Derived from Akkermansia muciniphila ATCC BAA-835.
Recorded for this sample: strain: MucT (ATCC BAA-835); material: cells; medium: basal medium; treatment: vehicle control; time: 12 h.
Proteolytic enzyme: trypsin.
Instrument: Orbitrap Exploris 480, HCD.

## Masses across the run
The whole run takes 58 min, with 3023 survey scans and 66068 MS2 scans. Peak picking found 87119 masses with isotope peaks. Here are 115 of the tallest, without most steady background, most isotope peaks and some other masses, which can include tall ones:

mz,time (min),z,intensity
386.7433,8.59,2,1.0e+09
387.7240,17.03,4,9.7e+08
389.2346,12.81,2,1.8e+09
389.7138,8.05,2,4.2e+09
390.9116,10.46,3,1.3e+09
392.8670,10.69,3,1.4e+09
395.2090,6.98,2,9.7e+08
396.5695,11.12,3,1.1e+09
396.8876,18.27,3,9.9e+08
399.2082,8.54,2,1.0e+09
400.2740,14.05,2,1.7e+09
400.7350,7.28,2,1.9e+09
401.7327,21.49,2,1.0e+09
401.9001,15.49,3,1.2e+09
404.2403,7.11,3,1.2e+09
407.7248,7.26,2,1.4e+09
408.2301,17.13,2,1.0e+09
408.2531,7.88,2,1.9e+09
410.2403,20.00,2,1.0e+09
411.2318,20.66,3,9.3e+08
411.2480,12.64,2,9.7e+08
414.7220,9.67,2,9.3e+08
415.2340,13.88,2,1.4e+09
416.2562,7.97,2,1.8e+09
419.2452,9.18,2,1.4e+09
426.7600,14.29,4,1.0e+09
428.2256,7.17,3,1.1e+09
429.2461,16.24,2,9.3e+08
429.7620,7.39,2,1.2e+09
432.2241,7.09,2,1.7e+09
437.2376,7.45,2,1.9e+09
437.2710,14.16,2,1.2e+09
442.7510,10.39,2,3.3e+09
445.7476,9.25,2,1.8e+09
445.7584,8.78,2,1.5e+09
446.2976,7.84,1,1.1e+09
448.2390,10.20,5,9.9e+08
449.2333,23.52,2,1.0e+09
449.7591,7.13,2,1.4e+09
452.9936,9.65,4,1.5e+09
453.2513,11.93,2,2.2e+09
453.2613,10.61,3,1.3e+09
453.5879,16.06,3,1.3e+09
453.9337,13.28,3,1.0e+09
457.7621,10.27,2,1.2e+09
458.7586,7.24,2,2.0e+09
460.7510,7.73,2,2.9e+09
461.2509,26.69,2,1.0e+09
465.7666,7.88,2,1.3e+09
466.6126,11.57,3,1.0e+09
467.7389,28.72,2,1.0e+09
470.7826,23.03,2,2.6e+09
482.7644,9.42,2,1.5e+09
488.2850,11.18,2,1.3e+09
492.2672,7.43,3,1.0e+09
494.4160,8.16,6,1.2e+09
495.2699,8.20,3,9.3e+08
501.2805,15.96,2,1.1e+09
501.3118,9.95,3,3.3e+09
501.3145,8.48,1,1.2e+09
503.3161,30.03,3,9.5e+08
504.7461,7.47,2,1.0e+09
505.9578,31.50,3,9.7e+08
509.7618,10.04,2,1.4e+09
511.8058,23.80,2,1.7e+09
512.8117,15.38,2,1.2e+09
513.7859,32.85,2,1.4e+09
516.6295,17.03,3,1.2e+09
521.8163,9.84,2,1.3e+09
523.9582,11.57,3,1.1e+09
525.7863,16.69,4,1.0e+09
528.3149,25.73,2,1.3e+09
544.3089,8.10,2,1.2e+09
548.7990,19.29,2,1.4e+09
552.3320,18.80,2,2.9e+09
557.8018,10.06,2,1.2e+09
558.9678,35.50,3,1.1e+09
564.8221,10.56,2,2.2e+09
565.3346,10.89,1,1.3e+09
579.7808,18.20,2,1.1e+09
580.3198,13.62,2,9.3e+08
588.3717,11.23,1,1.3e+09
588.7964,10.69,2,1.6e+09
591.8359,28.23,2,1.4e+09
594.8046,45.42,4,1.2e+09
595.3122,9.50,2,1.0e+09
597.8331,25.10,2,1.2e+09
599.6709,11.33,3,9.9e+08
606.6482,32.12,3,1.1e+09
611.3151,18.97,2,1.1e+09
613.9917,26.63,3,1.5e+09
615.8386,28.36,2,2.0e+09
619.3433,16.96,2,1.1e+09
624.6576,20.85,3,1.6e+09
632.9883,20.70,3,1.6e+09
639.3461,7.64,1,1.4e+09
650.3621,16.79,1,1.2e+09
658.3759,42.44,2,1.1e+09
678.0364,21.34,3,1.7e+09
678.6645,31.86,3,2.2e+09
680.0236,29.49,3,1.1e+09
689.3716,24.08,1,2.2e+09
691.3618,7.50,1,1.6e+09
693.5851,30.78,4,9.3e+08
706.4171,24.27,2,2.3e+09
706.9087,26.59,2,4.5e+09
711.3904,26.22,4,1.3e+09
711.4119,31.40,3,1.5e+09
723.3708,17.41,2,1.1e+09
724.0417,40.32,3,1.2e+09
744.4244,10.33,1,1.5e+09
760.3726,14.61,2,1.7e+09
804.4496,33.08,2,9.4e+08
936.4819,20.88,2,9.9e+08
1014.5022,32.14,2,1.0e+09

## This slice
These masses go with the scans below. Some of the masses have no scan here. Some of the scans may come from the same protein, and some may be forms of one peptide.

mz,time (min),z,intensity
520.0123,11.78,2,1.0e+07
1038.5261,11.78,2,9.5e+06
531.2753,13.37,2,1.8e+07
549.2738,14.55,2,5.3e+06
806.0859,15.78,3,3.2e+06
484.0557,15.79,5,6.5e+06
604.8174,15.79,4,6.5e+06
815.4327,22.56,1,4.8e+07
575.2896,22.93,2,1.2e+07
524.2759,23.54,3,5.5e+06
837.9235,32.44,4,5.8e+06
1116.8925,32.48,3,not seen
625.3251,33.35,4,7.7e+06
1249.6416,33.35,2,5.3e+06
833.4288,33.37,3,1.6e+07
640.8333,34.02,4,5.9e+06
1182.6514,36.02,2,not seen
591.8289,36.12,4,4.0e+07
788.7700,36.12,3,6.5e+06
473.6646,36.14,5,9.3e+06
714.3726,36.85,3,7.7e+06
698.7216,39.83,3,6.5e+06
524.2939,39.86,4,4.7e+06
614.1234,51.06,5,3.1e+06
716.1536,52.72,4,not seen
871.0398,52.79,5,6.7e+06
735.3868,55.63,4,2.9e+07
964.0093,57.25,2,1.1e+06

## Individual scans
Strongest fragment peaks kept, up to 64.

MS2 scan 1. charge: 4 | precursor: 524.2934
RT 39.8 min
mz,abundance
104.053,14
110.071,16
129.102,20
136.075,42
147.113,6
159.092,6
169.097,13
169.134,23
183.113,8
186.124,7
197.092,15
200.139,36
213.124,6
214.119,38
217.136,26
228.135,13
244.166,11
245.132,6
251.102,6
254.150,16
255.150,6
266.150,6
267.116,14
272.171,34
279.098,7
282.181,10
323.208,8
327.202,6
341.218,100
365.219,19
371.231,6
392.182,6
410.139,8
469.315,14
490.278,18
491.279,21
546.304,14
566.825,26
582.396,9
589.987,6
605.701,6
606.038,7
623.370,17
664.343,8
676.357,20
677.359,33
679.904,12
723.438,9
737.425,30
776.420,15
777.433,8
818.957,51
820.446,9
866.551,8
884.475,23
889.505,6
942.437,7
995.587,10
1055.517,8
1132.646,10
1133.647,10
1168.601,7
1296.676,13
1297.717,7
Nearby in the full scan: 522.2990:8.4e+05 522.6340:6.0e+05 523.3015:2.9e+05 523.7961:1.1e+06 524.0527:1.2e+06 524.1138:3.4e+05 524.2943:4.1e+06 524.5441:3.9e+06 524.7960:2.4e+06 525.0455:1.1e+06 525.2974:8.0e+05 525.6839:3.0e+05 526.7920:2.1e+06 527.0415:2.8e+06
Interpreted peaks: 104.05 is imm. M, 110.07 is imm. H, 129.10 is y1-H2O, 136.08 is imm. Y, 147.11 is y1, 186.12 is a2, 197.09 is b2-NH3, 200.14 is NL-CO internal, 214.12 is b2, 217.14 is LM-CO internal, 228.14 is NL internal, 244.17 is y2, 245.13 is LM internal, 251.10 is YD-CO internal, 279.10 is YD internal, 323.21 is y3-H2O, 327.20 is b3, 341.22 is y3, 392.18 is YDI internal, 410.14 is MYD internal, 469.32 is y4, 546.30 is y14(3+), 566.83 is y10(2+), 582.40 is y5, 589.99 is y15(3+), 623.37 is y11(2+), 679.90 is y12(2+), 737.43 is y13(2+), 818.96 is y14(2+), 866.55 is y8, 884.48 is y15(2+), 995.59 is y9, 1132.65 is y10, 1133.65 is y10+i
Peptide matches:
* VNLMYDILHEGNIIKPPK, probability 99%

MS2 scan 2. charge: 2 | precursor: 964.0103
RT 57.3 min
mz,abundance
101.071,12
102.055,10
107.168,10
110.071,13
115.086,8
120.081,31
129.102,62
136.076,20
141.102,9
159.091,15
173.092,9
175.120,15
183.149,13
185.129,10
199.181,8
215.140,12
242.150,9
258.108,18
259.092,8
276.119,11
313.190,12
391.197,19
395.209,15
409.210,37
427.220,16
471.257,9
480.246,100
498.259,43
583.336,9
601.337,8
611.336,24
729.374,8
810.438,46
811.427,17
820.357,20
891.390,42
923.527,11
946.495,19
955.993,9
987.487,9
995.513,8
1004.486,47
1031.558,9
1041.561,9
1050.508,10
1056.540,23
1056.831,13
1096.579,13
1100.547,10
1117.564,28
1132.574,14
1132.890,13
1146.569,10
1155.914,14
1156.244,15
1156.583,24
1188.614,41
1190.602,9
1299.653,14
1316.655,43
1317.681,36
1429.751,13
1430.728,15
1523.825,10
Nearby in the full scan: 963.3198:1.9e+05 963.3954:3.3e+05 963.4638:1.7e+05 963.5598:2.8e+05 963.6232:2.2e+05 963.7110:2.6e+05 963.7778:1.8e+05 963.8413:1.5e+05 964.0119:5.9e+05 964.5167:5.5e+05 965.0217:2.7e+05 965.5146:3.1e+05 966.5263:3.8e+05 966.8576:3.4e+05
Interpreted peaks: 101.07 is imm. Q, 102.06 is imm. E, 173.09 is TA internal, 185.13 is AI internal, 215.14 is LT internal, 242.15 is IQ internal, 258.11 is y2-H2O, 259.09 is y2-NH3, 276.12 is y2, 313.19 is AIQ internal, 409.21 is b4-H2O, 427.22 is b4, 480.25 is b5-H2O, 498.26 is b5, 611.34 is b6, 810.44 is b8, 820.36 is y6, 891.39 is y7, 923.53 is b9, 1004.49 is y8, 1100.55 is y9-NH3, 1117.56 is y9, 1188.61 is y10, 1299.65 is y11-NH3, 1316.66 is y11, 1429.75 is y12, 1523.83 is b14
Peptide matches:
* [Gln->pyro-Glu]-QLTTAIQAIIARMEQQE, probability 90%

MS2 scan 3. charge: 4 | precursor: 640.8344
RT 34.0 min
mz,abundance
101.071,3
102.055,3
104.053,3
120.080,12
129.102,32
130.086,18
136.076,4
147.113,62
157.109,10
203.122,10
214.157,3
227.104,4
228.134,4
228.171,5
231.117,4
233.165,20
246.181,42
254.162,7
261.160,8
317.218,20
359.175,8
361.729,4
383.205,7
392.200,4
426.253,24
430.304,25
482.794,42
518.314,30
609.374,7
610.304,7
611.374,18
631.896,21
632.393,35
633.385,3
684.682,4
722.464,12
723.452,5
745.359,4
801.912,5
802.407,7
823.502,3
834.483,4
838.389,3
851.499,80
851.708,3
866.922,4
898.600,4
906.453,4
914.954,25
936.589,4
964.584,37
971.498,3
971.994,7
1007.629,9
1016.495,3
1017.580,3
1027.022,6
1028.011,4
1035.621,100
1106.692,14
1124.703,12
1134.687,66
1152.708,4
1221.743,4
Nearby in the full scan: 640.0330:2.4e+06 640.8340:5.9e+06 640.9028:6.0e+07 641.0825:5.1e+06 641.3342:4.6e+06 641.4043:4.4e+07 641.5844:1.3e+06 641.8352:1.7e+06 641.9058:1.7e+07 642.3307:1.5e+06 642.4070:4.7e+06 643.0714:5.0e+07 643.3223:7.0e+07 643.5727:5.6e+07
Interpreted peaks: 101.07 is imm. Q, 102.06 is imm. E, 104.05 is imm. M, 120.08 is imm. F, 129.10 is y1-H2O, 130.09 is y1-NH3, 136.08 is imm. Y, 147.11 is y1, 233.17 is a2, 261.16 is b2, 392.20 is b3, 610.30 is y16(3+), 745.36 is y13(2+), 801.91 is y14(2+), 802.41 is y14(2+)+i, 914.95 is y16(2+), 971.50 is y17(2+), 971.99 is y17(2+)+i
Peptide matches:
* FIMVQLPELTDEKSEAYKAGYK, probability 90%
Apparently also in the isolation window: RPELLLELAVK, 2+, precursor 640.90. Ions: 246.18 is y2, 254.16 is b2, 317.22 is y3, 383.21 is b3, 430.30 is y4, 609.37 is b5, 851.50 is b7, 898.60 is y8, 964.58 is b8, 1035.62 is b9, 1134.69 is b10

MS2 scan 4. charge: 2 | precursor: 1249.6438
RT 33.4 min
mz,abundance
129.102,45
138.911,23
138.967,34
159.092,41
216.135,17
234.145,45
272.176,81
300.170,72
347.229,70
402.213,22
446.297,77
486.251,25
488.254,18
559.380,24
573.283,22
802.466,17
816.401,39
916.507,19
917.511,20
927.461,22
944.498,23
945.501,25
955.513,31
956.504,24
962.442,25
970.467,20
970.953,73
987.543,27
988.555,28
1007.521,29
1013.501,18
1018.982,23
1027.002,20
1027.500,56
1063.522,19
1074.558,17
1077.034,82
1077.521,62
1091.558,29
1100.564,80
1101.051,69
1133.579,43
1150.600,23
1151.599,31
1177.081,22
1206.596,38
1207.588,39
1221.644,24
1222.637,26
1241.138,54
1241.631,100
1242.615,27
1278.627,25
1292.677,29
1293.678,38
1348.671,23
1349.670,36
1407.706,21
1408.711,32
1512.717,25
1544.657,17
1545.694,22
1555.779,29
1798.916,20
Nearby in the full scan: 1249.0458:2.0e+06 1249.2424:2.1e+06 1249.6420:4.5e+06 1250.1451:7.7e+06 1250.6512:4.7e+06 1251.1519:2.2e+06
Interpreted peaks: 129.10 is y1-H2O, 159.09 is imm. W, 216.14 is y2-H2O, 234.15 is y2, 272.18 is a2, 300.17 is b2, 347.23 is y3, 402.21 is WSK internal, 446.30 is y4, 486.25 is b3, 559.38 is y5, 573.28 is b4, 802.47 is y7, 816.40 is b6, 916.51 is y8, 917.51 is y8+i, 927.46 is b7-NH3, 944.50 is b7, 945.50 is b7+i, 987.54 is y9, 988.56 is y9+i, 1027.00 is b17(2+), 1091.56 is b8, 1133.58 is y10-NH3, 1150.60 is y10, 1151.60 is y10+i, 1206.60 is b9, 1221.64 is y11, 1222.64 is y11+i, 1241.14 is precursor-NH3(2+), 1241.63 is precursor-NH3(2+)+i, 1292.68 is y12, 1293.68 is y12+i, 1348.67 is b11, 1349.67 is b11+i, 1407.71 is y13, 1408.71 is y13+i
Peptide matches:
* WIWSKDKFDAAYANNEIVISK, probability 99%

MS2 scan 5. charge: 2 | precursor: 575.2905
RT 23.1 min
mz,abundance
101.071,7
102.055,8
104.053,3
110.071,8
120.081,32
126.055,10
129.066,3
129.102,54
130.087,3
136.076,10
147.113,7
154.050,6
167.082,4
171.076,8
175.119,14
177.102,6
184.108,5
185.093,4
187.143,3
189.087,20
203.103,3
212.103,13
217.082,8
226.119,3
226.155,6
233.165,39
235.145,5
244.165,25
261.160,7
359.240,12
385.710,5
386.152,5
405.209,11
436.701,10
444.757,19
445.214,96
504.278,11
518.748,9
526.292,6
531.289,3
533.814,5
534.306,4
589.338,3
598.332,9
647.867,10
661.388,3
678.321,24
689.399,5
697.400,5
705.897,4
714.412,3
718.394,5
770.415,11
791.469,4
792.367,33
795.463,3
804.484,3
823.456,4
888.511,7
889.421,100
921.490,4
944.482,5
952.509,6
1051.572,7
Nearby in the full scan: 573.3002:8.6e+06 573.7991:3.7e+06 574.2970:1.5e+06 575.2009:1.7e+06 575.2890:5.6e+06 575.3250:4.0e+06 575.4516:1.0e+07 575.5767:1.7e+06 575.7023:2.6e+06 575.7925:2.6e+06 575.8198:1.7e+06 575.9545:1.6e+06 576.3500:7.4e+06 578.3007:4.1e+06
Interpreted peaks: 102.06 is imm. E, 120.08 is imm. F, 175.12 is y1, 184.11 is PN-CO internal, 212.10 is PN internal, 233.17 is a2, 261.16 is b2, 386.15 is PNC[Propionamide] internal, 405.21 is y3, 436.70 is y7-NH3(2+), 445.21 is y7(2+), 504.28 is y4, 518.75 is y8(2+), 678.32 is y5, 792.37 is y6, 889.42 is y7
Peptide matches:
* LFPNC[Propionamide]VTER, probability 90%

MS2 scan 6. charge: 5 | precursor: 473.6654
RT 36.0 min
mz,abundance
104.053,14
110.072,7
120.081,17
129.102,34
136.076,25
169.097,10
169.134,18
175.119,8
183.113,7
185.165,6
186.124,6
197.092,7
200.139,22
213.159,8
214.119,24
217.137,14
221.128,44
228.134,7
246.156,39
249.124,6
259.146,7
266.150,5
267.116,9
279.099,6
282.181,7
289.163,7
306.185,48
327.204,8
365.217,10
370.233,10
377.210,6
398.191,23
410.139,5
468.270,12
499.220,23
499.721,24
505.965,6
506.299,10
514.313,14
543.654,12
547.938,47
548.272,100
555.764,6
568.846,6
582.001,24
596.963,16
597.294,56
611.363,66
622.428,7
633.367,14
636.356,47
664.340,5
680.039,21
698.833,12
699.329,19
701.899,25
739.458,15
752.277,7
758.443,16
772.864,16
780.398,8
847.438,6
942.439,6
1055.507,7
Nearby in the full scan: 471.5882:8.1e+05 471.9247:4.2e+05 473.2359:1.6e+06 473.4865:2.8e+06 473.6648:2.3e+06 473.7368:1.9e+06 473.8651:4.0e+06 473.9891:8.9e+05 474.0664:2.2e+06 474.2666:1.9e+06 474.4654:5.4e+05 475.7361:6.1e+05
Relative to scan 1, the neutral mass is about 270.15 Da heavier. The peaks in common include scan 1's b2 and b3. Moved by the same mass, divided by the ion's charge: that scan's y2 to 514.31 (y5 here), y3 to 611.36 (y6 here), y4 to 739.46 (y7 here), y10(2+) to 701.90 (y13(2+) here), y11(2+) to 758.44 (y14(2+) here).
Interpreted peaks: 104.05 is imm. M, 110.07 is imm. H, 136.08 is imm. Y, 175.12 is y1, 186.12 is a2, 197.09 is b2-NH3, 214.12 is b2, 289.16 is y3, 306.19 is y6(2+), 327.20 is b3, 370.23 is y7(2+), 410.14 is MYD internal, 468.27 is y13(3+), 505.97 is y14(3+), 506.30 is y14(3+)+i, 514.31 is y5, 543.65 is y15(3+), 568.85 is y11(2+), 582.00 is y16(3+), 611.36 is y6, 633.37 is y12(2+), 636.36 is y17(3+), 680.04 is y18(3+), 701.90 is y13(2+), 739.46 is y7, 758.44 is y14(2+)
Peptide matches:
* VNLMYDILHEGNIIKPPKGGR, probability 99%

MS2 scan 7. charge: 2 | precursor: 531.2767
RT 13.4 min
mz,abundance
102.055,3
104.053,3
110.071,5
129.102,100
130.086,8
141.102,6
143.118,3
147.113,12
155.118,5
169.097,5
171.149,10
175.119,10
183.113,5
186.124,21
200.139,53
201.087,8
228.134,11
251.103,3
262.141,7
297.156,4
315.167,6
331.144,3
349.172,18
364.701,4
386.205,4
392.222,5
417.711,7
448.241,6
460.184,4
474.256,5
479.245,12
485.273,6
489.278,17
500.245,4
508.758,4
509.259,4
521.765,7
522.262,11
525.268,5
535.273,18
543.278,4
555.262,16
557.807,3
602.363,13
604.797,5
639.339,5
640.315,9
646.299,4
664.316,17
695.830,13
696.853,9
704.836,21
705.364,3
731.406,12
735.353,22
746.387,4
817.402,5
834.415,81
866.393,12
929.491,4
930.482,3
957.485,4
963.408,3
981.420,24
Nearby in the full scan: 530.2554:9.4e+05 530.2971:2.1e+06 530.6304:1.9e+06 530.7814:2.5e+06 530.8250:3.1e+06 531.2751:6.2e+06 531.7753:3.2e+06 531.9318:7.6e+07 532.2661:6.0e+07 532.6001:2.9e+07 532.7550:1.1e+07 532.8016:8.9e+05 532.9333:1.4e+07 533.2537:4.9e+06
Interpreted peaks: 102.06 is imm. E, 175.12 is y1, 200.14 is a2, 228.13 is b2, 331.14 is b3, 417.71 is y7(2+), 460.18 is b4, 474.26 is y8(2+), 489.28 is y4, 555.26 is b5-H2O, 602.36 is y5, 731.41 is y6, 834.42 is y7, 929.49 is y8-H2O
Peptide matches:
* NICEIGKER, probability 99%
Apparently also in the isolation window: GKEAVKDMAESVSDK, 3+, precursor 531.93. Ions: 147.11 is y1, 186.12 is b2, 262.14 is y2, 315.17 is b3, 349.17 is y3, 386.21 is b4, 448.24 is y4, 485.27 is b5, 535.27 is y5, 664.32 is y6, 735.35 is y7, 866.39 is y8, 981.42 is y9

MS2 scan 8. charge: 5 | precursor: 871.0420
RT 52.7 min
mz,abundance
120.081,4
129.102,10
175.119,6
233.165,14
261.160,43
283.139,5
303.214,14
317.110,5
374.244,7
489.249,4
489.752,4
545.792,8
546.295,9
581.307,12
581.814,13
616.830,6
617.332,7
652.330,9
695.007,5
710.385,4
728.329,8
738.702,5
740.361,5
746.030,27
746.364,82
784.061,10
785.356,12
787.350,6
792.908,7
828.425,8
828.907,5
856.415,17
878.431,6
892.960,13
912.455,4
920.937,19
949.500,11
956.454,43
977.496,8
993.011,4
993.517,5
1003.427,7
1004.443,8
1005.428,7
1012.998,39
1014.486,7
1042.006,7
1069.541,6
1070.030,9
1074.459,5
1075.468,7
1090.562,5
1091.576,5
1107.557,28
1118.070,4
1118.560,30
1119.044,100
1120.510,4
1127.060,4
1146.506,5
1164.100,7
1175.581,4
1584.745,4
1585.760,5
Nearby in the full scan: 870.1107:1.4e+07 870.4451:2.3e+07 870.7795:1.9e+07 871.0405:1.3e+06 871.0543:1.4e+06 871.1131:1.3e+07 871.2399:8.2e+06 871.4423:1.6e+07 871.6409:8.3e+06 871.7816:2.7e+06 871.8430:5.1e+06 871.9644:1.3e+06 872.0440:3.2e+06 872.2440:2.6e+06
Interpreted peaks: 120.08 is imm. F, 175.12 is y1, 283.14 is b3-NH3, 303.21 is y2, 317.11 is SND internal, 710.39 is b7, 738.70 is b20(3+), 792.91 is b14(2+), 828.43 is b15(2+), 856.42 is y13(2+), 892.96 is b16(2+), 920.94 is y14(2+), 949.50 is y7, 956.45 is y15(2+), 993.01 is b18(2+), 993.52 is b18(2+)+i, 1013.00 is y16(2+), 1069.54 is y17(2+), 1107.56 is b20(2+), 1127.06 is y18(2+), 1164.10 is b21(2+), 1175.58 is y19-NH3(2+)
Peptide matches:
* NGKPELAIDFEKLEAELSNDILAEGEERYQFTWPDKR, probability 90%

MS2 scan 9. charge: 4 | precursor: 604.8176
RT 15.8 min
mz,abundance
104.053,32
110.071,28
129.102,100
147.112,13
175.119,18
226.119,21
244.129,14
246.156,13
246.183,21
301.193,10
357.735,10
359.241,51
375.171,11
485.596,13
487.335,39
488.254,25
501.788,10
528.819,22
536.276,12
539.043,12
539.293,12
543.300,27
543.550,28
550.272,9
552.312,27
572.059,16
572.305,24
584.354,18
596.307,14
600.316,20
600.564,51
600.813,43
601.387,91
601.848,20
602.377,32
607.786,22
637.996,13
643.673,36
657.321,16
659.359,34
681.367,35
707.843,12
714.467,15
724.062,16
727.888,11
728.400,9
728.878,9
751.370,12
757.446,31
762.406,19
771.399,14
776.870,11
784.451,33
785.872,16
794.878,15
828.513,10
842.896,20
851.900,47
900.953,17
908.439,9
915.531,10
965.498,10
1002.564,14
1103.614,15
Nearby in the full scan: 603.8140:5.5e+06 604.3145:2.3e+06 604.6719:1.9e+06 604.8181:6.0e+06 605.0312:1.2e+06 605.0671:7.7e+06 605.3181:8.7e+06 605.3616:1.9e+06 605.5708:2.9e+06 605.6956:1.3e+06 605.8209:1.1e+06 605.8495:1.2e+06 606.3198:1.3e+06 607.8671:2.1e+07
Interpreted peaks: 104.05 is imm. M, 110.07 is imm. H, 175.12 is y1, 244.13 is DK internal, 246.16 is y2, 301.19 is y5(2+), 357.74 is y6(2+), 359.24 is y3, 375.17 is b3, 485.60 is y13(3+), 487.34 is y4, 488.25 is b4, 501.79 is y9(2+), 543.30 is y10-H2O(2+), 550.27 is b9(2+), 552.31 is y10(2+), 572.06 is y20(4+), 572.31 is y20(4+)+i, 584.35 is y5-NH3, 600.32 is precursor-H2O(4+), 600.56 is precursor-NH3(4+), 600.81 is precursor-NH3(4+)+i, 601.85 is y11(2+), 607.79 is b10(2+), 643.67 is y17(3+), 657.32 is b11(2+), 659.36 is y12(2+), 681.37 is y18(3+), 707.84 is b12(2+), 714.47 is y6, 724.06 is y19(3+), 727.89 is y13(2+), 751.37 is b13(2+), 762.41 is y20(3+), 771.40 is y14(2+), 785.87 is b14-H2O(2+), 794.88 is b14(2+), 828.51 is y7, 842.90 is b15-H2O(2+), 851.90 is b15(2+), 900.95 is y16(2+), 908.44 is b16(2+), 915.53 is y8, 1002.56 is y9, 1103.61 is y10
Peptide matches:
* MDKLKMQSHDVTSSNINKIAR, probability 99%

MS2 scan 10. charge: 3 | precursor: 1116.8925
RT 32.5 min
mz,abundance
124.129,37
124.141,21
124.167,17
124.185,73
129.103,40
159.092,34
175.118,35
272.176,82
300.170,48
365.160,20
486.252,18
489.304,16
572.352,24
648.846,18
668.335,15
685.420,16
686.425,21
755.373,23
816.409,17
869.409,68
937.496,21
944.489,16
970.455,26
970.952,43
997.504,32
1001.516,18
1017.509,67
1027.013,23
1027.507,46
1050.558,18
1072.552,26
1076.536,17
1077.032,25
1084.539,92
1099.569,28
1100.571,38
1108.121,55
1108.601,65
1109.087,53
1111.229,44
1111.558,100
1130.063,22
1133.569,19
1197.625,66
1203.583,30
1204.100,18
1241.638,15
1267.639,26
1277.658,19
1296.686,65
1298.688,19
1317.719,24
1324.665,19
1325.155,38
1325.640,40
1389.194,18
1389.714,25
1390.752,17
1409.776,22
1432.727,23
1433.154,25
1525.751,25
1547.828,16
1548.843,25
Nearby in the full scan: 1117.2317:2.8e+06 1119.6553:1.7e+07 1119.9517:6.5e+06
Against scan 4, this peptide measures about 850.38 Da heavier. Shared peaks include scan 4's b2, b3, b6, b7 and b17(2+). Moved by the same mass: scan 4's y2 to 1084.54 (y10 here), y3 to 1197.63 (y11 here), y4 to 1296.69 (y12 here), y5 to 1409.78 (y13 here).
Interpreted peaks: 159.09 is imm. W, 175.12 is y1, 272.18 is a2, 300.17 is b2, 486.25 is b3, 648.85 is y12(2+), 668.34 is y6, 755.37 is y7, 816.41 is b6, 869.41 is y8, 944.49 is b7, 970.46 is b16(2+), 970.95 is b16(2+)+i, 997.50 is y9, 1027.01 is b17(2+), 1027.51 is y19-H2O(2+), 1076.54 is b18(2+), 1077.03 is b18(2+)+i, 1084.54 is y10, 1111.23 is precursor-NH3(3+), 1111.56 is precursor-NH3(3+)+i, 1197.63 is y11, 1296.69 is y12, 1324.67 is y24(2+), 1409.78 is y13
Peptide matches:
* WIWSKDKFDAAYANNEIVISKNSSGYSVR, probability 99%

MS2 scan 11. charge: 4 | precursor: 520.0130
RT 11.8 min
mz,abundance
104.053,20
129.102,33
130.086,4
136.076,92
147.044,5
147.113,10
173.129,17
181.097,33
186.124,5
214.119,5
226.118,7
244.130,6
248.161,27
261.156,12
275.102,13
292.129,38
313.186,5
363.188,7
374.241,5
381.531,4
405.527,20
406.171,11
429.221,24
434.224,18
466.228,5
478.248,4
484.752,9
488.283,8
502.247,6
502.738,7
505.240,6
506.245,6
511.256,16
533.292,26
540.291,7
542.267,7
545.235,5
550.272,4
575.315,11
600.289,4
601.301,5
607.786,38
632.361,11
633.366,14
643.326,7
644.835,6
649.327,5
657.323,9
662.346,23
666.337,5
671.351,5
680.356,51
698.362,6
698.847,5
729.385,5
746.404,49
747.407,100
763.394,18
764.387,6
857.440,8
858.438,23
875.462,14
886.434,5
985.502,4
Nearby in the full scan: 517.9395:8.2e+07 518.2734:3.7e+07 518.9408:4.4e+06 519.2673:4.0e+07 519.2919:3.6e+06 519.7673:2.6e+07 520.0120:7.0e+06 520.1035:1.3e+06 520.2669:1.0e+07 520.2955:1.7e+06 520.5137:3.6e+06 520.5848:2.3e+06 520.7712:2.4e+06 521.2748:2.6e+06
Interpreted peaks: 104.05 is imm. M, 129.10 is y1-H2O, 130.09 is y1-NH3, 147.11 is y1, 244.13 is y2-NH3, 261.16 is y2, 374.24 is y3, 405.53 is b10(3+), 429.22 is b7-H2O(2+), 488.28 is y4, 550.27 is b9(2+), 575.32 is y5, 607.79 is b10(2+), 657.32 is b11(2+), 662.35 is y6, 729.39 is b6-H2O, 763.39 is y7, 857.44 is b7-H2O, 858.44 is b7-H2O+i
Peptide matches:
* MDKLKMQSHDVTSSNINK picked at isotope +1, probability 99%

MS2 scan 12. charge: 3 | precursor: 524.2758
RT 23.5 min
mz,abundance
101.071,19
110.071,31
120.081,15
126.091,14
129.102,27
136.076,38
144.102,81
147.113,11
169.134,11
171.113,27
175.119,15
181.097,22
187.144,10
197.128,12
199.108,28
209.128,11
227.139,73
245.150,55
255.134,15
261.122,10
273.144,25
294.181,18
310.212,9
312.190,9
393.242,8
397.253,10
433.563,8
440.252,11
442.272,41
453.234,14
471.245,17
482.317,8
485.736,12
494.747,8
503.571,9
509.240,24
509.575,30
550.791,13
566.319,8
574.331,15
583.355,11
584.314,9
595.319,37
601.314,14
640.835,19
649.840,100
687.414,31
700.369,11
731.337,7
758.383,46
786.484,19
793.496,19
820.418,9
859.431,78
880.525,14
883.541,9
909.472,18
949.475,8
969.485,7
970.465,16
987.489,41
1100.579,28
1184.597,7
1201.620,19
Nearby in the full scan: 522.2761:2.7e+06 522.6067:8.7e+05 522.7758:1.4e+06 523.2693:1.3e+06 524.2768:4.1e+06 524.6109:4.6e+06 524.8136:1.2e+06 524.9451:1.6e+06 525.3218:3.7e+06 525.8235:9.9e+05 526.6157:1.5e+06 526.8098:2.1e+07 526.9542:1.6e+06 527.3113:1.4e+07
Interpreted peaks: 101.07 is imm. Q, 129.10 is y1-H2O, 147.11 is y1, 209.13 is y4(2+), 453.23 is b4-H2O, 471.25 is b4, 485.74 is y9-NH3(2+), 550.79 is y10(2+), 566.32 is b5-H2O, 859.43 is y8, 969.49 is y9-H2O, 970.47 is y9-NH3, 987.49 is y9, 1100.58 is y10
Peptide matches:
* LDELIQELCPNGVK, probability 90%

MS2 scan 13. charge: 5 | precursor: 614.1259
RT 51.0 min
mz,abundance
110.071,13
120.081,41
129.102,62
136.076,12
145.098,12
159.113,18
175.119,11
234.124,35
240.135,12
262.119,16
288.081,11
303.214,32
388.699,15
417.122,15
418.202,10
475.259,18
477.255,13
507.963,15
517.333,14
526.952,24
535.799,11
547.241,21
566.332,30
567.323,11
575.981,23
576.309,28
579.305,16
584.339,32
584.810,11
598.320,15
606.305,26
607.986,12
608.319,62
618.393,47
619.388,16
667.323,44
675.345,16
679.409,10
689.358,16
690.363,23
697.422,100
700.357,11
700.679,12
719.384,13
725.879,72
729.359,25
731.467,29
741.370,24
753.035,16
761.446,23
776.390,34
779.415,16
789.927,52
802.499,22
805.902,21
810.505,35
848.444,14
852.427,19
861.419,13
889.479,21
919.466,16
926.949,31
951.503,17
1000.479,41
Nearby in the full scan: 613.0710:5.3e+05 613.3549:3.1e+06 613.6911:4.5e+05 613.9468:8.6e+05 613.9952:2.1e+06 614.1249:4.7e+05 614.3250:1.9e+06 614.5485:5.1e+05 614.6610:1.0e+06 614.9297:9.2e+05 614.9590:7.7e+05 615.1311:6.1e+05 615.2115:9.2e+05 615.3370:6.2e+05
Interpreted peaks: 120.08 is imm. F, 175.12 is y1, 303.21 is y2, 475.26 is y4, 566.33 is b6-H2O, 567.32 is b6-NH3, 584.34 is b6, 606.31 is y5, 667.32 is y17(3+), 679.41 is b7-H2O, 697.42 is b7, 700.36 is y18(3+), 719.38 is y6, 729.36 is y19(3+), 741.37 is y13(2+), 753.04 is y20(3+), 805.90 is y14(2+), 810.51 is b8, 848.44 is y7, 861.42 is y15-NH3(2+), 919.47 is y8, 926.95 is y16(2+), 1000.48 is y17(2+)
Peptide matches:
* KGTPLSLIASVFNQEGTKEFAELMGDKR, probability 99%
Apparently also in the isolation window: NFKAEVYVLTKEEGGR, 3+, precursor 613.99. Ions: 262.12 is b2, 418.20 is y4, 675.35 is y6, 689.36 is b6, 776.39 is y7, 852.43 is b7, 889.48 is y8

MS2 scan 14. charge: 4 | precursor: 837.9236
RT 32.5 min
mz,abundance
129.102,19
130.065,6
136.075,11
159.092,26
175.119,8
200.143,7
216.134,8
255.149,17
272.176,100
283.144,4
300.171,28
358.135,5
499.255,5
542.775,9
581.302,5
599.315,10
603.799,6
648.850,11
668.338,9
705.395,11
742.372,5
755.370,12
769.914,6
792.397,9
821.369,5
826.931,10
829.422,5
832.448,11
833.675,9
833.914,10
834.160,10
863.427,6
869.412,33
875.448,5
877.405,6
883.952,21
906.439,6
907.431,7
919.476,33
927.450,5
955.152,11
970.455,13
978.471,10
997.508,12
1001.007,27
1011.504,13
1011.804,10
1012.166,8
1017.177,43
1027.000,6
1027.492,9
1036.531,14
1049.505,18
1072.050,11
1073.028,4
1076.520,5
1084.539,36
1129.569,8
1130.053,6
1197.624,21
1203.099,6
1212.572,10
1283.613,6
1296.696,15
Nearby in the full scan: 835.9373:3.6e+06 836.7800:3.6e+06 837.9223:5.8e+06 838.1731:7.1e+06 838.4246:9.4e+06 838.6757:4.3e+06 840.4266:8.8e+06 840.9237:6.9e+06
The same neutral mass as scan 10, at another charge and at about the same time. The peaks in common include scan 10's y6, y7, y8, y9, y10, y11, y12 and y12(2+).
Interpreted peaks: 136.08 is imm. Y, 159.09 is imm. W, 175.12 is y1, 216.13 is SK internal, 272.18 is a2, 300.17 is b2, 358.14 is NNE internal, 499.26 is y9(2+), 542.78 is y10(2+), 581.30 is y5, 599.32 is y11(2+), 603.80 is b9(2+), 648.85 is y12(2+), 668.34 is y6, 705.40 is y13(2+), 755.37 is y7, 769.91 is y14(2+), 826.93 is y15(2+), 833.68 is precursor-NH3(4+), 869.41 is y8, 875.45 is y16-NH3(2+), 883.95 is y16(2+), 919.48 is y17(2+), 955.15 is y26(3+), 970.46 is b16(2+), 997.51 is y9, 1001.01 is y18(2+), 1017.18 is y27(3+), 1027.00 is b17(2+), 1036.53 is y19(2+), 1072.05 is y20(2+), 1076.52 is b18(2+), 1084.54 is y10, 1129.57 is y21(2+), 1197.62 is y11, 1203.10 is y22(2+), 1296.70 is y12
Peptide matches:
* WIWSKDKFDAAYANNEIVISKNSSGYSVR, probability 99%

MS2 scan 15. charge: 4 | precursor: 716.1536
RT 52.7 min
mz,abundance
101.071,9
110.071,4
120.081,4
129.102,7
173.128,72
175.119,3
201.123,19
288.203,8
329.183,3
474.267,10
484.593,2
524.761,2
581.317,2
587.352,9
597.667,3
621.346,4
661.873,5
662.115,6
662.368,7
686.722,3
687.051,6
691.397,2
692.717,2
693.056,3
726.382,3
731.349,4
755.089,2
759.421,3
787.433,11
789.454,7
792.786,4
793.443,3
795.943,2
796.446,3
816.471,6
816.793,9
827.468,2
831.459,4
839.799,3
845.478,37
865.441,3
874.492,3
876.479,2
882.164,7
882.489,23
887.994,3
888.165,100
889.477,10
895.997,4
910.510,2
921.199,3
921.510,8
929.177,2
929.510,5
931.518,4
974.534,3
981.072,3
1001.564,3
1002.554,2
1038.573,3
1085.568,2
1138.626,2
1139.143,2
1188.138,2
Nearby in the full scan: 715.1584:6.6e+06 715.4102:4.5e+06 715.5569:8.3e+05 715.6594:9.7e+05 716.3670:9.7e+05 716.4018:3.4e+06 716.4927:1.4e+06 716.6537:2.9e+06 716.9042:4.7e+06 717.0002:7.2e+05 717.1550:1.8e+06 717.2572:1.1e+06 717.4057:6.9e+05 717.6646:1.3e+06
Interpreted peaks: no assignments
Peptide matches: not identified
Some peaks fit a peptide that may have been co-isolated: TVQSALTIREADRIVHALTAELGELR, 4+, precursor 716.40. Ions: 175.12 is y1, 201.12 is b2, 288.20 is y2, 329.18 is b3, 474.27 is y4, 587.35 is y5, 787.43 is y7, 1001.56 is y9

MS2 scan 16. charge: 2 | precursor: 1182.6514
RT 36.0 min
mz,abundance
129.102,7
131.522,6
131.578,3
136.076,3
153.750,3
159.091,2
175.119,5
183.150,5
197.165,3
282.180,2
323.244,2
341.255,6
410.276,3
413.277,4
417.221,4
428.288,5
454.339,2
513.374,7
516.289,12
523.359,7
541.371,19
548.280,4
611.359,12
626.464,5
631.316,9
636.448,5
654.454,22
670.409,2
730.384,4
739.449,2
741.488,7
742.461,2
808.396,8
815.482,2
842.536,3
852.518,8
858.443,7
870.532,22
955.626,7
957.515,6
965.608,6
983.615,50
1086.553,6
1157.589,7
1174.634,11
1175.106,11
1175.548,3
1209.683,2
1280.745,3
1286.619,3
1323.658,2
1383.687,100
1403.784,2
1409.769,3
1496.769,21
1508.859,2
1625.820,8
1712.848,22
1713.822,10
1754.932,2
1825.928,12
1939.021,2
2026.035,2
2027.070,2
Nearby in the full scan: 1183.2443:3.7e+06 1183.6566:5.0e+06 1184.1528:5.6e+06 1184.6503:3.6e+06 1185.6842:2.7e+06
Same neutral mass as scan 6, at another charge and at about the same time. Recurring here: that scan's y1, y6 and y7.
Interpreted peaks: 136.08 is imm. Y, 175.12 is y1, 611.36 is y6, 739.45 is y7, 852.52 is y8, 965.61 is y9, 1086.55 is b20-H2O(2+), 1625.82 is b14
Peptide matches:
* VNLMYDILHEGNIIKPPKGGR, probability 60%

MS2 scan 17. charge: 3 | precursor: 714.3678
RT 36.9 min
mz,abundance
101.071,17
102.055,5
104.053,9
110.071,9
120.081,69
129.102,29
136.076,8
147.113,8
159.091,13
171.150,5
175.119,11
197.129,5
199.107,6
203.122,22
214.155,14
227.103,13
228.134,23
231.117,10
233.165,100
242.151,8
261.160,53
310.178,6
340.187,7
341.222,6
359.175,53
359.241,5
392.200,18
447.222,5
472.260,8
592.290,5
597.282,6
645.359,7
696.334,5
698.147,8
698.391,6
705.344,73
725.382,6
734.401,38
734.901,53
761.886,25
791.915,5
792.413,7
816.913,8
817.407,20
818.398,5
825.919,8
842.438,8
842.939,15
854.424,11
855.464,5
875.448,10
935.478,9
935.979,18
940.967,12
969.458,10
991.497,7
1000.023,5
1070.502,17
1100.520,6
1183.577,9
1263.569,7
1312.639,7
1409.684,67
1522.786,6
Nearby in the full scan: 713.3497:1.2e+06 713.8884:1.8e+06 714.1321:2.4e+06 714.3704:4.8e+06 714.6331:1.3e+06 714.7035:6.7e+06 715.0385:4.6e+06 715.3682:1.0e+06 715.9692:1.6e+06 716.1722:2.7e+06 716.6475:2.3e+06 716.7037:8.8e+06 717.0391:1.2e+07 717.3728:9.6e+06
Relative to scan 3, this peptide measures about 419.23 Da lighter. The peaks in common include that scan's b2, b3 and y1. Shifted by that mass, divided by the ion's charge: that scan's y14(2+) to 592.29 (y10(2+) here), y16(2+) to 705.34 (y12(2+) here), y17(2+) to 761.89 (y13(2+) here).
Interpreted peaks: 101.07 is imm. Q, 102.06 is imm. E, 104.05 is imm. M, 120.08 is imm. F, 129.10 is y1-H2O, 136.08 is imm. Y, 147.11 is y1, 199.11 is PE-CO internal, 203.12 is MV-CO internal, 214.16 is QL-CO internal, 227.10 is PE internal, 228.13 is VQ internal, 231.12 is MV internal, 233.17 is a2, 242.15 is QL internal, 261.16 is b2, 310.18 is y2, 340.19 is LPE internal, 359.18 is MVQ internal, 392.20 is b3, 472.26 is IMVQ internal, 592.29 is y10(2+), 597.28 is y5, 696.33 is y12-H2O(2+), 705.34 is y12(2+), 725.38 is y6, 761.89 is y13(2+), 816.91 is y14-H2O(2+), 817.41 is y14-NH3(2+), 825.92 is y14(2+), 854.42 is y7, 875.45 is y15(2+), 940.97 is y16(2+), 969.46 is y8, 1070.50 is y9, 1183.58 is y10, 1312.64 is y11, 1409.68 is y12, 1522.79 is y13
Peptide matches:
* FIMVQLPELTDEKSEAYK, probability 99%

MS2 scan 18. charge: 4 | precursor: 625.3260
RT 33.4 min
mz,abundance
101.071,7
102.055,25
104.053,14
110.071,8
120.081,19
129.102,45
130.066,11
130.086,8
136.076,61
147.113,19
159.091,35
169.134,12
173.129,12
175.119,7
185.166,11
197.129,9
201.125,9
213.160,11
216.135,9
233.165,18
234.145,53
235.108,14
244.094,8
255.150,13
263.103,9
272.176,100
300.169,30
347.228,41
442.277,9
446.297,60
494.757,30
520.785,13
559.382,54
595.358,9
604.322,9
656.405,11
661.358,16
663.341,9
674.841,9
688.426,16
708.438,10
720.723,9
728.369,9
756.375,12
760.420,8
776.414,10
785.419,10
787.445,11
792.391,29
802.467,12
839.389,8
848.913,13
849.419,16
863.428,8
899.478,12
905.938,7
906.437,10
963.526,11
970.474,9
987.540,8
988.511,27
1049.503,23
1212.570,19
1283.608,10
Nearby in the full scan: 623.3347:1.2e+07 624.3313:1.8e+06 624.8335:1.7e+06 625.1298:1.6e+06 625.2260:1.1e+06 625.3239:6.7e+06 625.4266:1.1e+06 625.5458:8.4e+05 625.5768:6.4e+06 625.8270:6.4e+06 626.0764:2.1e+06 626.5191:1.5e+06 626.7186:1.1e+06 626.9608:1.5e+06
Same neutral mass as scan 4, in a different charge state and at about the same time. Shared peaks include that scan's b2, y2, y3, y4, y5, y7 and y9.
Interpreted peaks: 102.06 is imm. E, 120.08 is imm. F, 129.10 is y1-H2O, 130.09 is y1-NH3, 136.08 is imm. Y, 147.11 is y1, 159.09 is imm. W, 173.13 is IS-CO internal, 185.17 is IV-CO internal, 201.13 is IS internal, 213.16 is IV internal, 216.14 is y2-H2O, 234.15 is y2, 235.11 is AY internal, 244.09 is NE internal, 263.10 is FD internal, 272.18 is a2, 300.17 is b2, 347.23 is y3, 446.30 is y4, 559.38 is y5, 674.84 is b11(2+), 688.43 is y6, 756.38 is b12(2+), 802.47 is y7, 848.91 is b14(2+), 849.42 is b14(2+)+i, 899.48 is y8-NH3, 905.94 is b15(2+), 906.44 is b15(2+)+i, 987.54 is y9
Peptide matches:
* WIWSKDKFDAAYANNEIVISK, probability 99%

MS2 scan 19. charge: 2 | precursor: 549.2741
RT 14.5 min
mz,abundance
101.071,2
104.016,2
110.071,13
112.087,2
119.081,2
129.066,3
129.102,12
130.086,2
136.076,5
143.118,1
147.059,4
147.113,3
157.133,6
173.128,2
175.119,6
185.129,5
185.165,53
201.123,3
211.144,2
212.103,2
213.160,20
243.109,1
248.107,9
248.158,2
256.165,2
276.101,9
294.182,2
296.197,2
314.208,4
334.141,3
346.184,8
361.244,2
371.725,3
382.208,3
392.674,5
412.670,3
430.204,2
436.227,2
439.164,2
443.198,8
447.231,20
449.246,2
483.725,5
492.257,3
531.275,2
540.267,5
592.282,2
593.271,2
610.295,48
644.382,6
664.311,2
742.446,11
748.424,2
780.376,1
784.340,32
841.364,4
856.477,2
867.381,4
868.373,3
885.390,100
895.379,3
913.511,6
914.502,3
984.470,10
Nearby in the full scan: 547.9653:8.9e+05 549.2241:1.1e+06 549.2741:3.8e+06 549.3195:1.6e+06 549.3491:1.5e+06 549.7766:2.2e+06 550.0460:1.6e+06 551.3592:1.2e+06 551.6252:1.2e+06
Interpreted peaks: 112.09 is imm. R-NH3, 136.08 is imm. Y, 173.13 is VT-CO internal, 175.12 is y1, 185.17 is a2, 201.12 is VT internal, 213.16 is b2, 248.11 is TC[Propionamide]-CO internal, 276.10 is TC[Propionamide] internal, 296.20 is b3-H2O, 314.21 is b3, 346.18 is y3, 392.67 is y6(2+), 430.20 is y4-NH3, 439.16 is TC[Propionamide]Y internal, 443.20 is y7(2+), 447.23 is y4, 483.73 is y8-H2O(2+), 540.27 is precursor-H2O(2+), 592.28 is y5-H2O, 593.27 is y5-NH3, 610.30 is y5, 784.34 is y6, 867.38 is y7-H2O, 885.39 is y7
Peptide matches:
* LVTC[Propionamide]YTGNR, probability 90%

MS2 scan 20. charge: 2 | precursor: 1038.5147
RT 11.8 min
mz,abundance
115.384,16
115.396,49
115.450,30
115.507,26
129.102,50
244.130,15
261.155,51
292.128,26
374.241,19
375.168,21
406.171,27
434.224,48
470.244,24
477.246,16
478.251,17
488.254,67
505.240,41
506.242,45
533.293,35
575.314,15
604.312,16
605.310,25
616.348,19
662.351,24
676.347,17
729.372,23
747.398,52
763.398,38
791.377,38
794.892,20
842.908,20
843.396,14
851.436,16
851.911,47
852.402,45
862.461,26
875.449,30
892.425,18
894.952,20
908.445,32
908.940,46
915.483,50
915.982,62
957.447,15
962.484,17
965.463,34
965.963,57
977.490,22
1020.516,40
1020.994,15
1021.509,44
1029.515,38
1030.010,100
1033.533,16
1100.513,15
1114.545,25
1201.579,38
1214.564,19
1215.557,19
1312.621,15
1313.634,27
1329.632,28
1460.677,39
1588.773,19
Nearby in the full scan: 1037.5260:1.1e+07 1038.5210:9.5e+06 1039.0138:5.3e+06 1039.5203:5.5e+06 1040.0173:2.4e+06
Relative to scan 9, this peptide measures about 340.23 Da lighter. Shared peaks include that scan's b3, b4, b14(2+), b15(2+) and b16(2+). Shifted by that mass: scan 9's y6 to 374.24 (y3 here), y8 to 575.31 (y5 here), y9 to 662.35 (y6 here), y10 to 763.40 (y7 here).
Interpreted peaks: 129.10 is y1-H2O, 244.13 is y2-NH3, 261.16 is y2, 374.24 is y3, 375.17 is b3, 470.24 is b4-H2O, 488.25 is b4, 575.31 is y5, 616.35 is b5, 662.35 is y6, 729.37 is b6-H2O, 747.40 is b6, 763.40 is y7, 794.89 is b14(2+), 842.91 is b15-H2O(2+), 843.40 is b15-NH3(2+), 851.44 is y15(2+), 851.91 is b15(2+), 862.46 is y8, 875.45 is b7, 908.45 is b16(2+), 908.94 is b16(2+)+i, 915.48 is y16(2+), 915.98 is y16(2+)+i, 962.48 is b8, 965.46 is b17(2+), 965.96 is b17(2+)+i, 977.49 is y9, 1029.52 is precursor-H2O(2+), 1030.01 is precursor-NH3(2+), 1114.55 is y10, 1201.58 is y11, 1214.56 is b10, 1215.56 is b10+i, 1312.62 is y12-NH3, 1313.63 is b11, 1329.63 is y12, 1460.68 is y13, 1588.77 is b14
Peptide matches:
* MDKLKMQSHDVTSSNINK, probability 99%

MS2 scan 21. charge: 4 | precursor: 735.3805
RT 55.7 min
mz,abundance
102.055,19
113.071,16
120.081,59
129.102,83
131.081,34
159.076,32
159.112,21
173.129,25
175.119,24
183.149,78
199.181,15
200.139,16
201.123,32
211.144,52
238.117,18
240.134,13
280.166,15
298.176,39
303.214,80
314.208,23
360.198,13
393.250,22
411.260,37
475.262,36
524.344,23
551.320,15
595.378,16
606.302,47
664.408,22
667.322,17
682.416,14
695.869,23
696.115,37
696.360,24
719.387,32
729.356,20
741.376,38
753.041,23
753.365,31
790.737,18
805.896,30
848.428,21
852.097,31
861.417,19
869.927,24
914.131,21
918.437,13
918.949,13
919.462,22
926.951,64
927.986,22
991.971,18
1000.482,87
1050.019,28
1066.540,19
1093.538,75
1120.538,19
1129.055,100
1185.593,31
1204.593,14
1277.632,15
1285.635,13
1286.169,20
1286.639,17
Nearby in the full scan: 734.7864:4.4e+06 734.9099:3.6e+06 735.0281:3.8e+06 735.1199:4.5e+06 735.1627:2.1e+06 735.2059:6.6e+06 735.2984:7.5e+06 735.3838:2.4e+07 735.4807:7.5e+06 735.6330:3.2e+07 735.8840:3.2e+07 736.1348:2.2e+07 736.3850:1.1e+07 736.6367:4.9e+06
Against scan 13, this peptide measures about 128.10 Da lighter. The peaks in common include scan 13's y8, y13(2+), y14(2+), y16(2+), y17(2+), y17(3+), y19(3+) and y20(3+). Moved by the same mass: scan 13's b8 to 682.42 (b7 here).
Interpreted peaks: 102.06 is imm. E, 120.08 is imm. F, 131.08 is a2, 159.08 is b2, 173.13 is LS-CO internal, 175.12 is y1, 183.15 is PL-CO internal, 201.12 is LS internal, 211.14 is PL internal, 238.12 is b3-H2O, 280.17 is PLS-H2O internal, 298.18 is PLS internal, 303.21 is y2, 314.21 is LSL internal, 360.20 is y6(2+), 411.26 is PLSL internal, 475.26 is y4, 524.34 is PLSLI internal, 551.32 is b6-H2O, 595.38 is PLSLIA internal, 606.30 is y5, 664.41 is b7-H2O, 667.32 is y17(3+), 682.42 is b7, 719.39 is y6, 729.36 is y19(3+), 741.38 is y13(2+), 753.04 is y20(3+), 790.74 is y21(3+), 805.90 is y14(2+), 848.43 is y7, 861.42 is y15-NH3(2+), 869.93 is y15(2+), 918.44 is y16-NH3(2+), 919.46 is y8, 926.95 is y16(2+), 927.99 is b18-H2O(2+), 991.97 is y17-NH3(2+), 1000.48 is y17(2+), 1050.02 is y18(2+), 1066.54 is y9, 1093.54 is y19(2+), 1120.54 is y20-NH3(2+), 1129.06 is y20(2+), 1185.59 is y21(2+), 1285.64 is y23(2+)
Peptide matches:
* GTPLSLIASVFNQEGTKEFAELMGDKR, probability 99%

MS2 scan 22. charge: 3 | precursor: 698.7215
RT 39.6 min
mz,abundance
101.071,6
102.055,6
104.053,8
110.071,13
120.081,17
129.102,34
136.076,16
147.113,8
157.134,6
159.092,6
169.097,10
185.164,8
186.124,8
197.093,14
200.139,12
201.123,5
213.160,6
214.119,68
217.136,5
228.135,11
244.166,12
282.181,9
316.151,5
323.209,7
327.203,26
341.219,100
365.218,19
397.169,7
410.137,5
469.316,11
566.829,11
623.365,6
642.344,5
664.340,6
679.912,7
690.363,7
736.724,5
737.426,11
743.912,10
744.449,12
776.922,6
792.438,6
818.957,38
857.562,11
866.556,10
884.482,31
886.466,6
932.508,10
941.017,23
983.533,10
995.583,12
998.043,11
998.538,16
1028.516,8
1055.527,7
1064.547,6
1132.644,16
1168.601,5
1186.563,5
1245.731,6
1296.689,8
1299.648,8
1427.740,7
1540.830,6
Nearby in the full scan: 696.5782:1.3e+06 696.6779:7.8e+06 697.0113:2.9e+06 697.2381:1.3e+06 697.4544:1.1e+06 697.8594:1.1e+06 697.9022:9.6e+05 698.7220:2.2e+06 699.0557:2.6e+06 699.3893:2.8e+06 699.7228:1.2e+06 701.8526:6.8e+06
The same neutral mass as scan 1, in a different charge state and at about the same time. Recurring here: that scan's y9, y10, y10(2+), y11(2+), y12(2+), y13(2+), y14(2+) and y15(2+).
Interpreted peaks: 102.06 is imm. E, 104.05 is imm. M, 110.07 is imm. H, 129.10 is y1-H2O, 136.08 is imm. Y, 147.11 is y1, 186.12 is a2, 197.09 is b2-NH3, 200.14 is NL-CO internal, 214.12 is b2, 228.14 is NL internal, 244.17 is y2, 323.21 is y3-H2O, 327.20 is b3, 341.22 is y3, 410.14 is MYD internal, 469.32 is y4, 566.83 is y10(2+), 623.37 is y11(2+), 679.91 is y12(2+), 737.43 is y13(2+), 818.96 is y14(2+), 884.48 is y15(2+), 932.51 is y16-NH3(2+), 941.02 is y16(2+), 995.58 is y9, 998.04 is y17(2+), 998.54 is y17(2+)+i, 1132.64 is y10, 1245.73 is y11
Peptide matches:
* VNLMYDILHEGNIIKPPK, probability 99%

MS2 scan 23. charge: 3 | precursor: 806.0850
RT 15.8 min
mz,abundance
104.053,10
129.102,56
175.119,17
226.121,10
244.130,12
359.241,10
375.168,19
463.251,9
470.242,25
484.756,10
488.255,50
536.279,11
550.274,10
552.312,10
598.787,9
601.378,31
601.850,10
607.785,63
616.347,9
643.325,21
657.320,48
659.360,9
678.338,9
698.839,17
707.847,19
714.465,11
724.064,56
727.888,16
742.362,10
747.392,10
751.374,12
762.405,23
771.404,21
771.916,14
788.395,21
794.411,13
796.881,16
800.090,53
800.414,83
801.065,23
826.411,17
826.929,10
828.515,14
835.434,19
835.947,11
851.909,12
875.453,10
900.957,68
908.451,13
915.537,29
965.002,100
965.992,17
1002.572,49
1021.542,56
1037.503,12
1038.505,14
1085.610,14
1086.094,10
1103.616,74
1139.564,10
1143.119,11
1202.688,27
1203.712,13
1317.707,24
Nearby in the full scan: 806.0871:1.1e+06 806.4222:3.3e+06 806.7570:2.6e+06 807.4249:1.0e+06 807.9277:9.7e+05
The same neutral mass as scan 9, in a different charge state and at about the same time. The peaks in common include scan 9's y10, y10(2+), y11(2+), y12(2+), y13(2+), y14(2+), y16(2+) and y19(3+).
Interpreted peaks: 104.05 is imm. M, 175.12 is y1, 244.13 is DK internal, 359.24 is y3, 375.17 is b3, 470.24 is b4-H2O, 488.26 is b4, 550.27 is b9(2+), 552.31 is y10(2+), 598.79 is b10-H2O(2+), 601.38 is y5, 601.85 is y11(2+), 607.79 is b10(2+), 616.35 is b5, 657.32 is b11(2+), 659.36 is y12(2+), 698.84 is b12-H2O(2+), 707.85 is b12(2+), 714.47 is y6, 724.06 is y19(3+), 727.89 is y13(2+), 742.36 is b13-H2O(2+), 747.39 is b6, 751.37 is b13(2+), 762.41 is y14-H2O(2+), 771.40 is y14(2+), 800.09 is precursor-H2O(3+), 800.41 is precursor-NH3(3+), 826.93 is y15-NH3(2+), 828.52 is y7, 835.43 is y15(2+), 851.91 is b15(2+), 875.45 is b7, 900.96 is y16(2+), 908.45 is b16(2+), 915.54 is y8, 965.00 is y17(2+), 1002.57 is y9, 1021.54 is y18(2+), 1085.61 is y19(2+), 1103.62 is y10, 1143.12 is y20(2+), 1202.69 is y11, 1317.71 is y12
Peptide matches:
* MDKLKMQSHDVTSSNINKIAR, probability 99%

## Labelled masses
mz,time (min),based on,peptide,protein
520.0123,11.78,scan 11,MDKLKMQSHDVTSSNINK picked at isotope +1,site-specific DNA-methyltransferase (adenine-specific) (B2ULF5)
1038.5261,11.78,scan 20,MDKLKMQSHDVTSSNINK,site-specific DNA-methyltransferase (adenine-specific) (B2ULF5)
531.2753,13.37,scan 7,NICEIGKER,site-specific DNA-methyltransferase (adenine-specific) (B2ULF5)
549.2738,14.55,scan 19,LVTC[Propionamide]YTGNR,protein-tyrosine-phosphatase (B2UM71)
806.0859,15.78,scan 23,MDKLKMQSHDVTSSNINKIAR,site-specific DNA-methyltransferase (adenine-specific) (B2ULF5)
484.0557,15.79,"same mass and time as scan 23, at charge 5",MDKLKMQSHDVTSSNINKIAR,site-specific DNA-methyltransferase (adenine-specific) (B2ULF5)
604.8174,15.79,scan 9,MDKLKMQSHDVTSSNINKIAR,site-specific DNA-methyltransferase (adenine-specific) (B2ULF5)
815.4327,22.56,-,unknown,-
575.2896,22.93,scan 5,LFPNC[Propionamide]VTER,site-specific DNA-methyltransferase (adenine-specific) (B2ULF5)
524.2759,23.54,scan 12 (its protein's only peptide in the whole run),LDELIQELCPNGVK,Restriction endonuclease subunit S (A0AAX0WMW6) (rests on one peptide)
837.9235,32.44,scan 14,WIWSKDKFDAAYANNEIVISKNSSGYSVR,site-specific DNA-methyltransferase (adenine-specific) (B2ULF5)
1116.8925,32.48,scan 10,WIWSKDKFDAAYANNEIVISKNSSGYSVR,site-specific DNA-methyltransferase (adenine-specific) (B2ULF5)
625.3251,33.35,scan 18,WIWSKDKFDAAYANNEIVISK,site-specific DNA-methyltransferase (adenine-specific) (B2ULF5)
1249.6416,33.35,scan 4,WIWSKDKFDAAYANNEIVISK,site-specific DNA-methyltransferase (adenine-specific) (B2ULF5)
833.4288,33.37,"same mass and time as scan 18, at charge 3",WIWSKDKFDAAYANNEIVISK,site-specific DNA-methyltransferase (adenine-specific) (B2ULF5)
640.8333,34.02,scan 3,FIMVQLPELTDEKSEAYKAGYK,site-specific DNA-methyltransferase (adenine-specific) (B2ULF5)
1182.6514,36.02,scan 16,VNLMYDILHEGNIIKPPKGGR (uncertain),"site-specific DNA-methyltransferase (adenine-specific) (B2ULF5), if the peptide is right"
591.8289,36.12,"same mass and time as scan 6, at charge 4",VNLMYDILHEGNIIKPPKGGR,site-specific DNA-methyltransferase (adenine-specific) (B2ULF5)
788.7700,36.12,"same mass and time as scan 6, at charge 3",VNLMYDILHEGNIIKPPKGGR,site-specific DNA-methyltransferase (adenine-specific) (B2ULF5)
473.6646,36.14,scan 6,VNLMYDILHEGNIIKPPKGGR,site-specific DNA-methyltransferase (adenine-specific) (B2ULF5)
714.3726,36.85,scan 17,FIMVQLPELTDEKSEAYK,site-specific DNA-methyltransferase (adenine-specific) (B2ULF5)
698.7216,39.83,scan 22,VNLMYDILHEGNIIKPPK,site-specific DNA-methyltransferase (adenine-specific) (B2ULF5)
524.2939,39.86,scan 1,VNLMYDILHEGNIIKPPK,site-specific DNA-methyltransferase (adenine-specific) (B2ULF5)
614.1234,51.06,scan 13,KGTPLSLIASVFNQEGTKEFAELMGDKR,site-specific DNA-methyltransferase (adenine-specific) (B2ULF5)
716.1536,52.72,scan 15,unknown,-
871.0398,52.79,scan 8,NGKPELAIDFEKLEAELSNDILAEGEERYQFTWPDKR,site-specific DNA-methyltransferase (adenine-specific) (B2ULF5)
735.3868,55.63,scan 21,GTPLSLIASVFNQEGTKEFAELMGDKR,site-specific DNA-methyltransferase (adenine-specific) (B2ULF5)
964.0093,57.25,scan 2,[Gln->pyro-Glu]-QLTTAIQAIIARMEQQE,protein-tyrosine-phosphatase (B2UM71)

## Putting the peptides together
- Scans 1, 3, 4, 5, 6, 7, 8, 9, 10, 11, 13, 14, 17, 18, 20, 21, 22 and 23: 13 peptides of site-specific DNA-methyltransferase (adenine-specific) (Amuc_1521, B2ULF5). These scans cover residues 1-30, 34-70, 303-352, 366-393 and 448-478 of its 632 residues. Scan 16 may belong here too.
- Scans 2 and 19: 2 peptides of protein-tyrosine-phosphatase (Amuc_1697, B2UM71). These scans cover residues 108-116 and 135-151 of its 151 residues.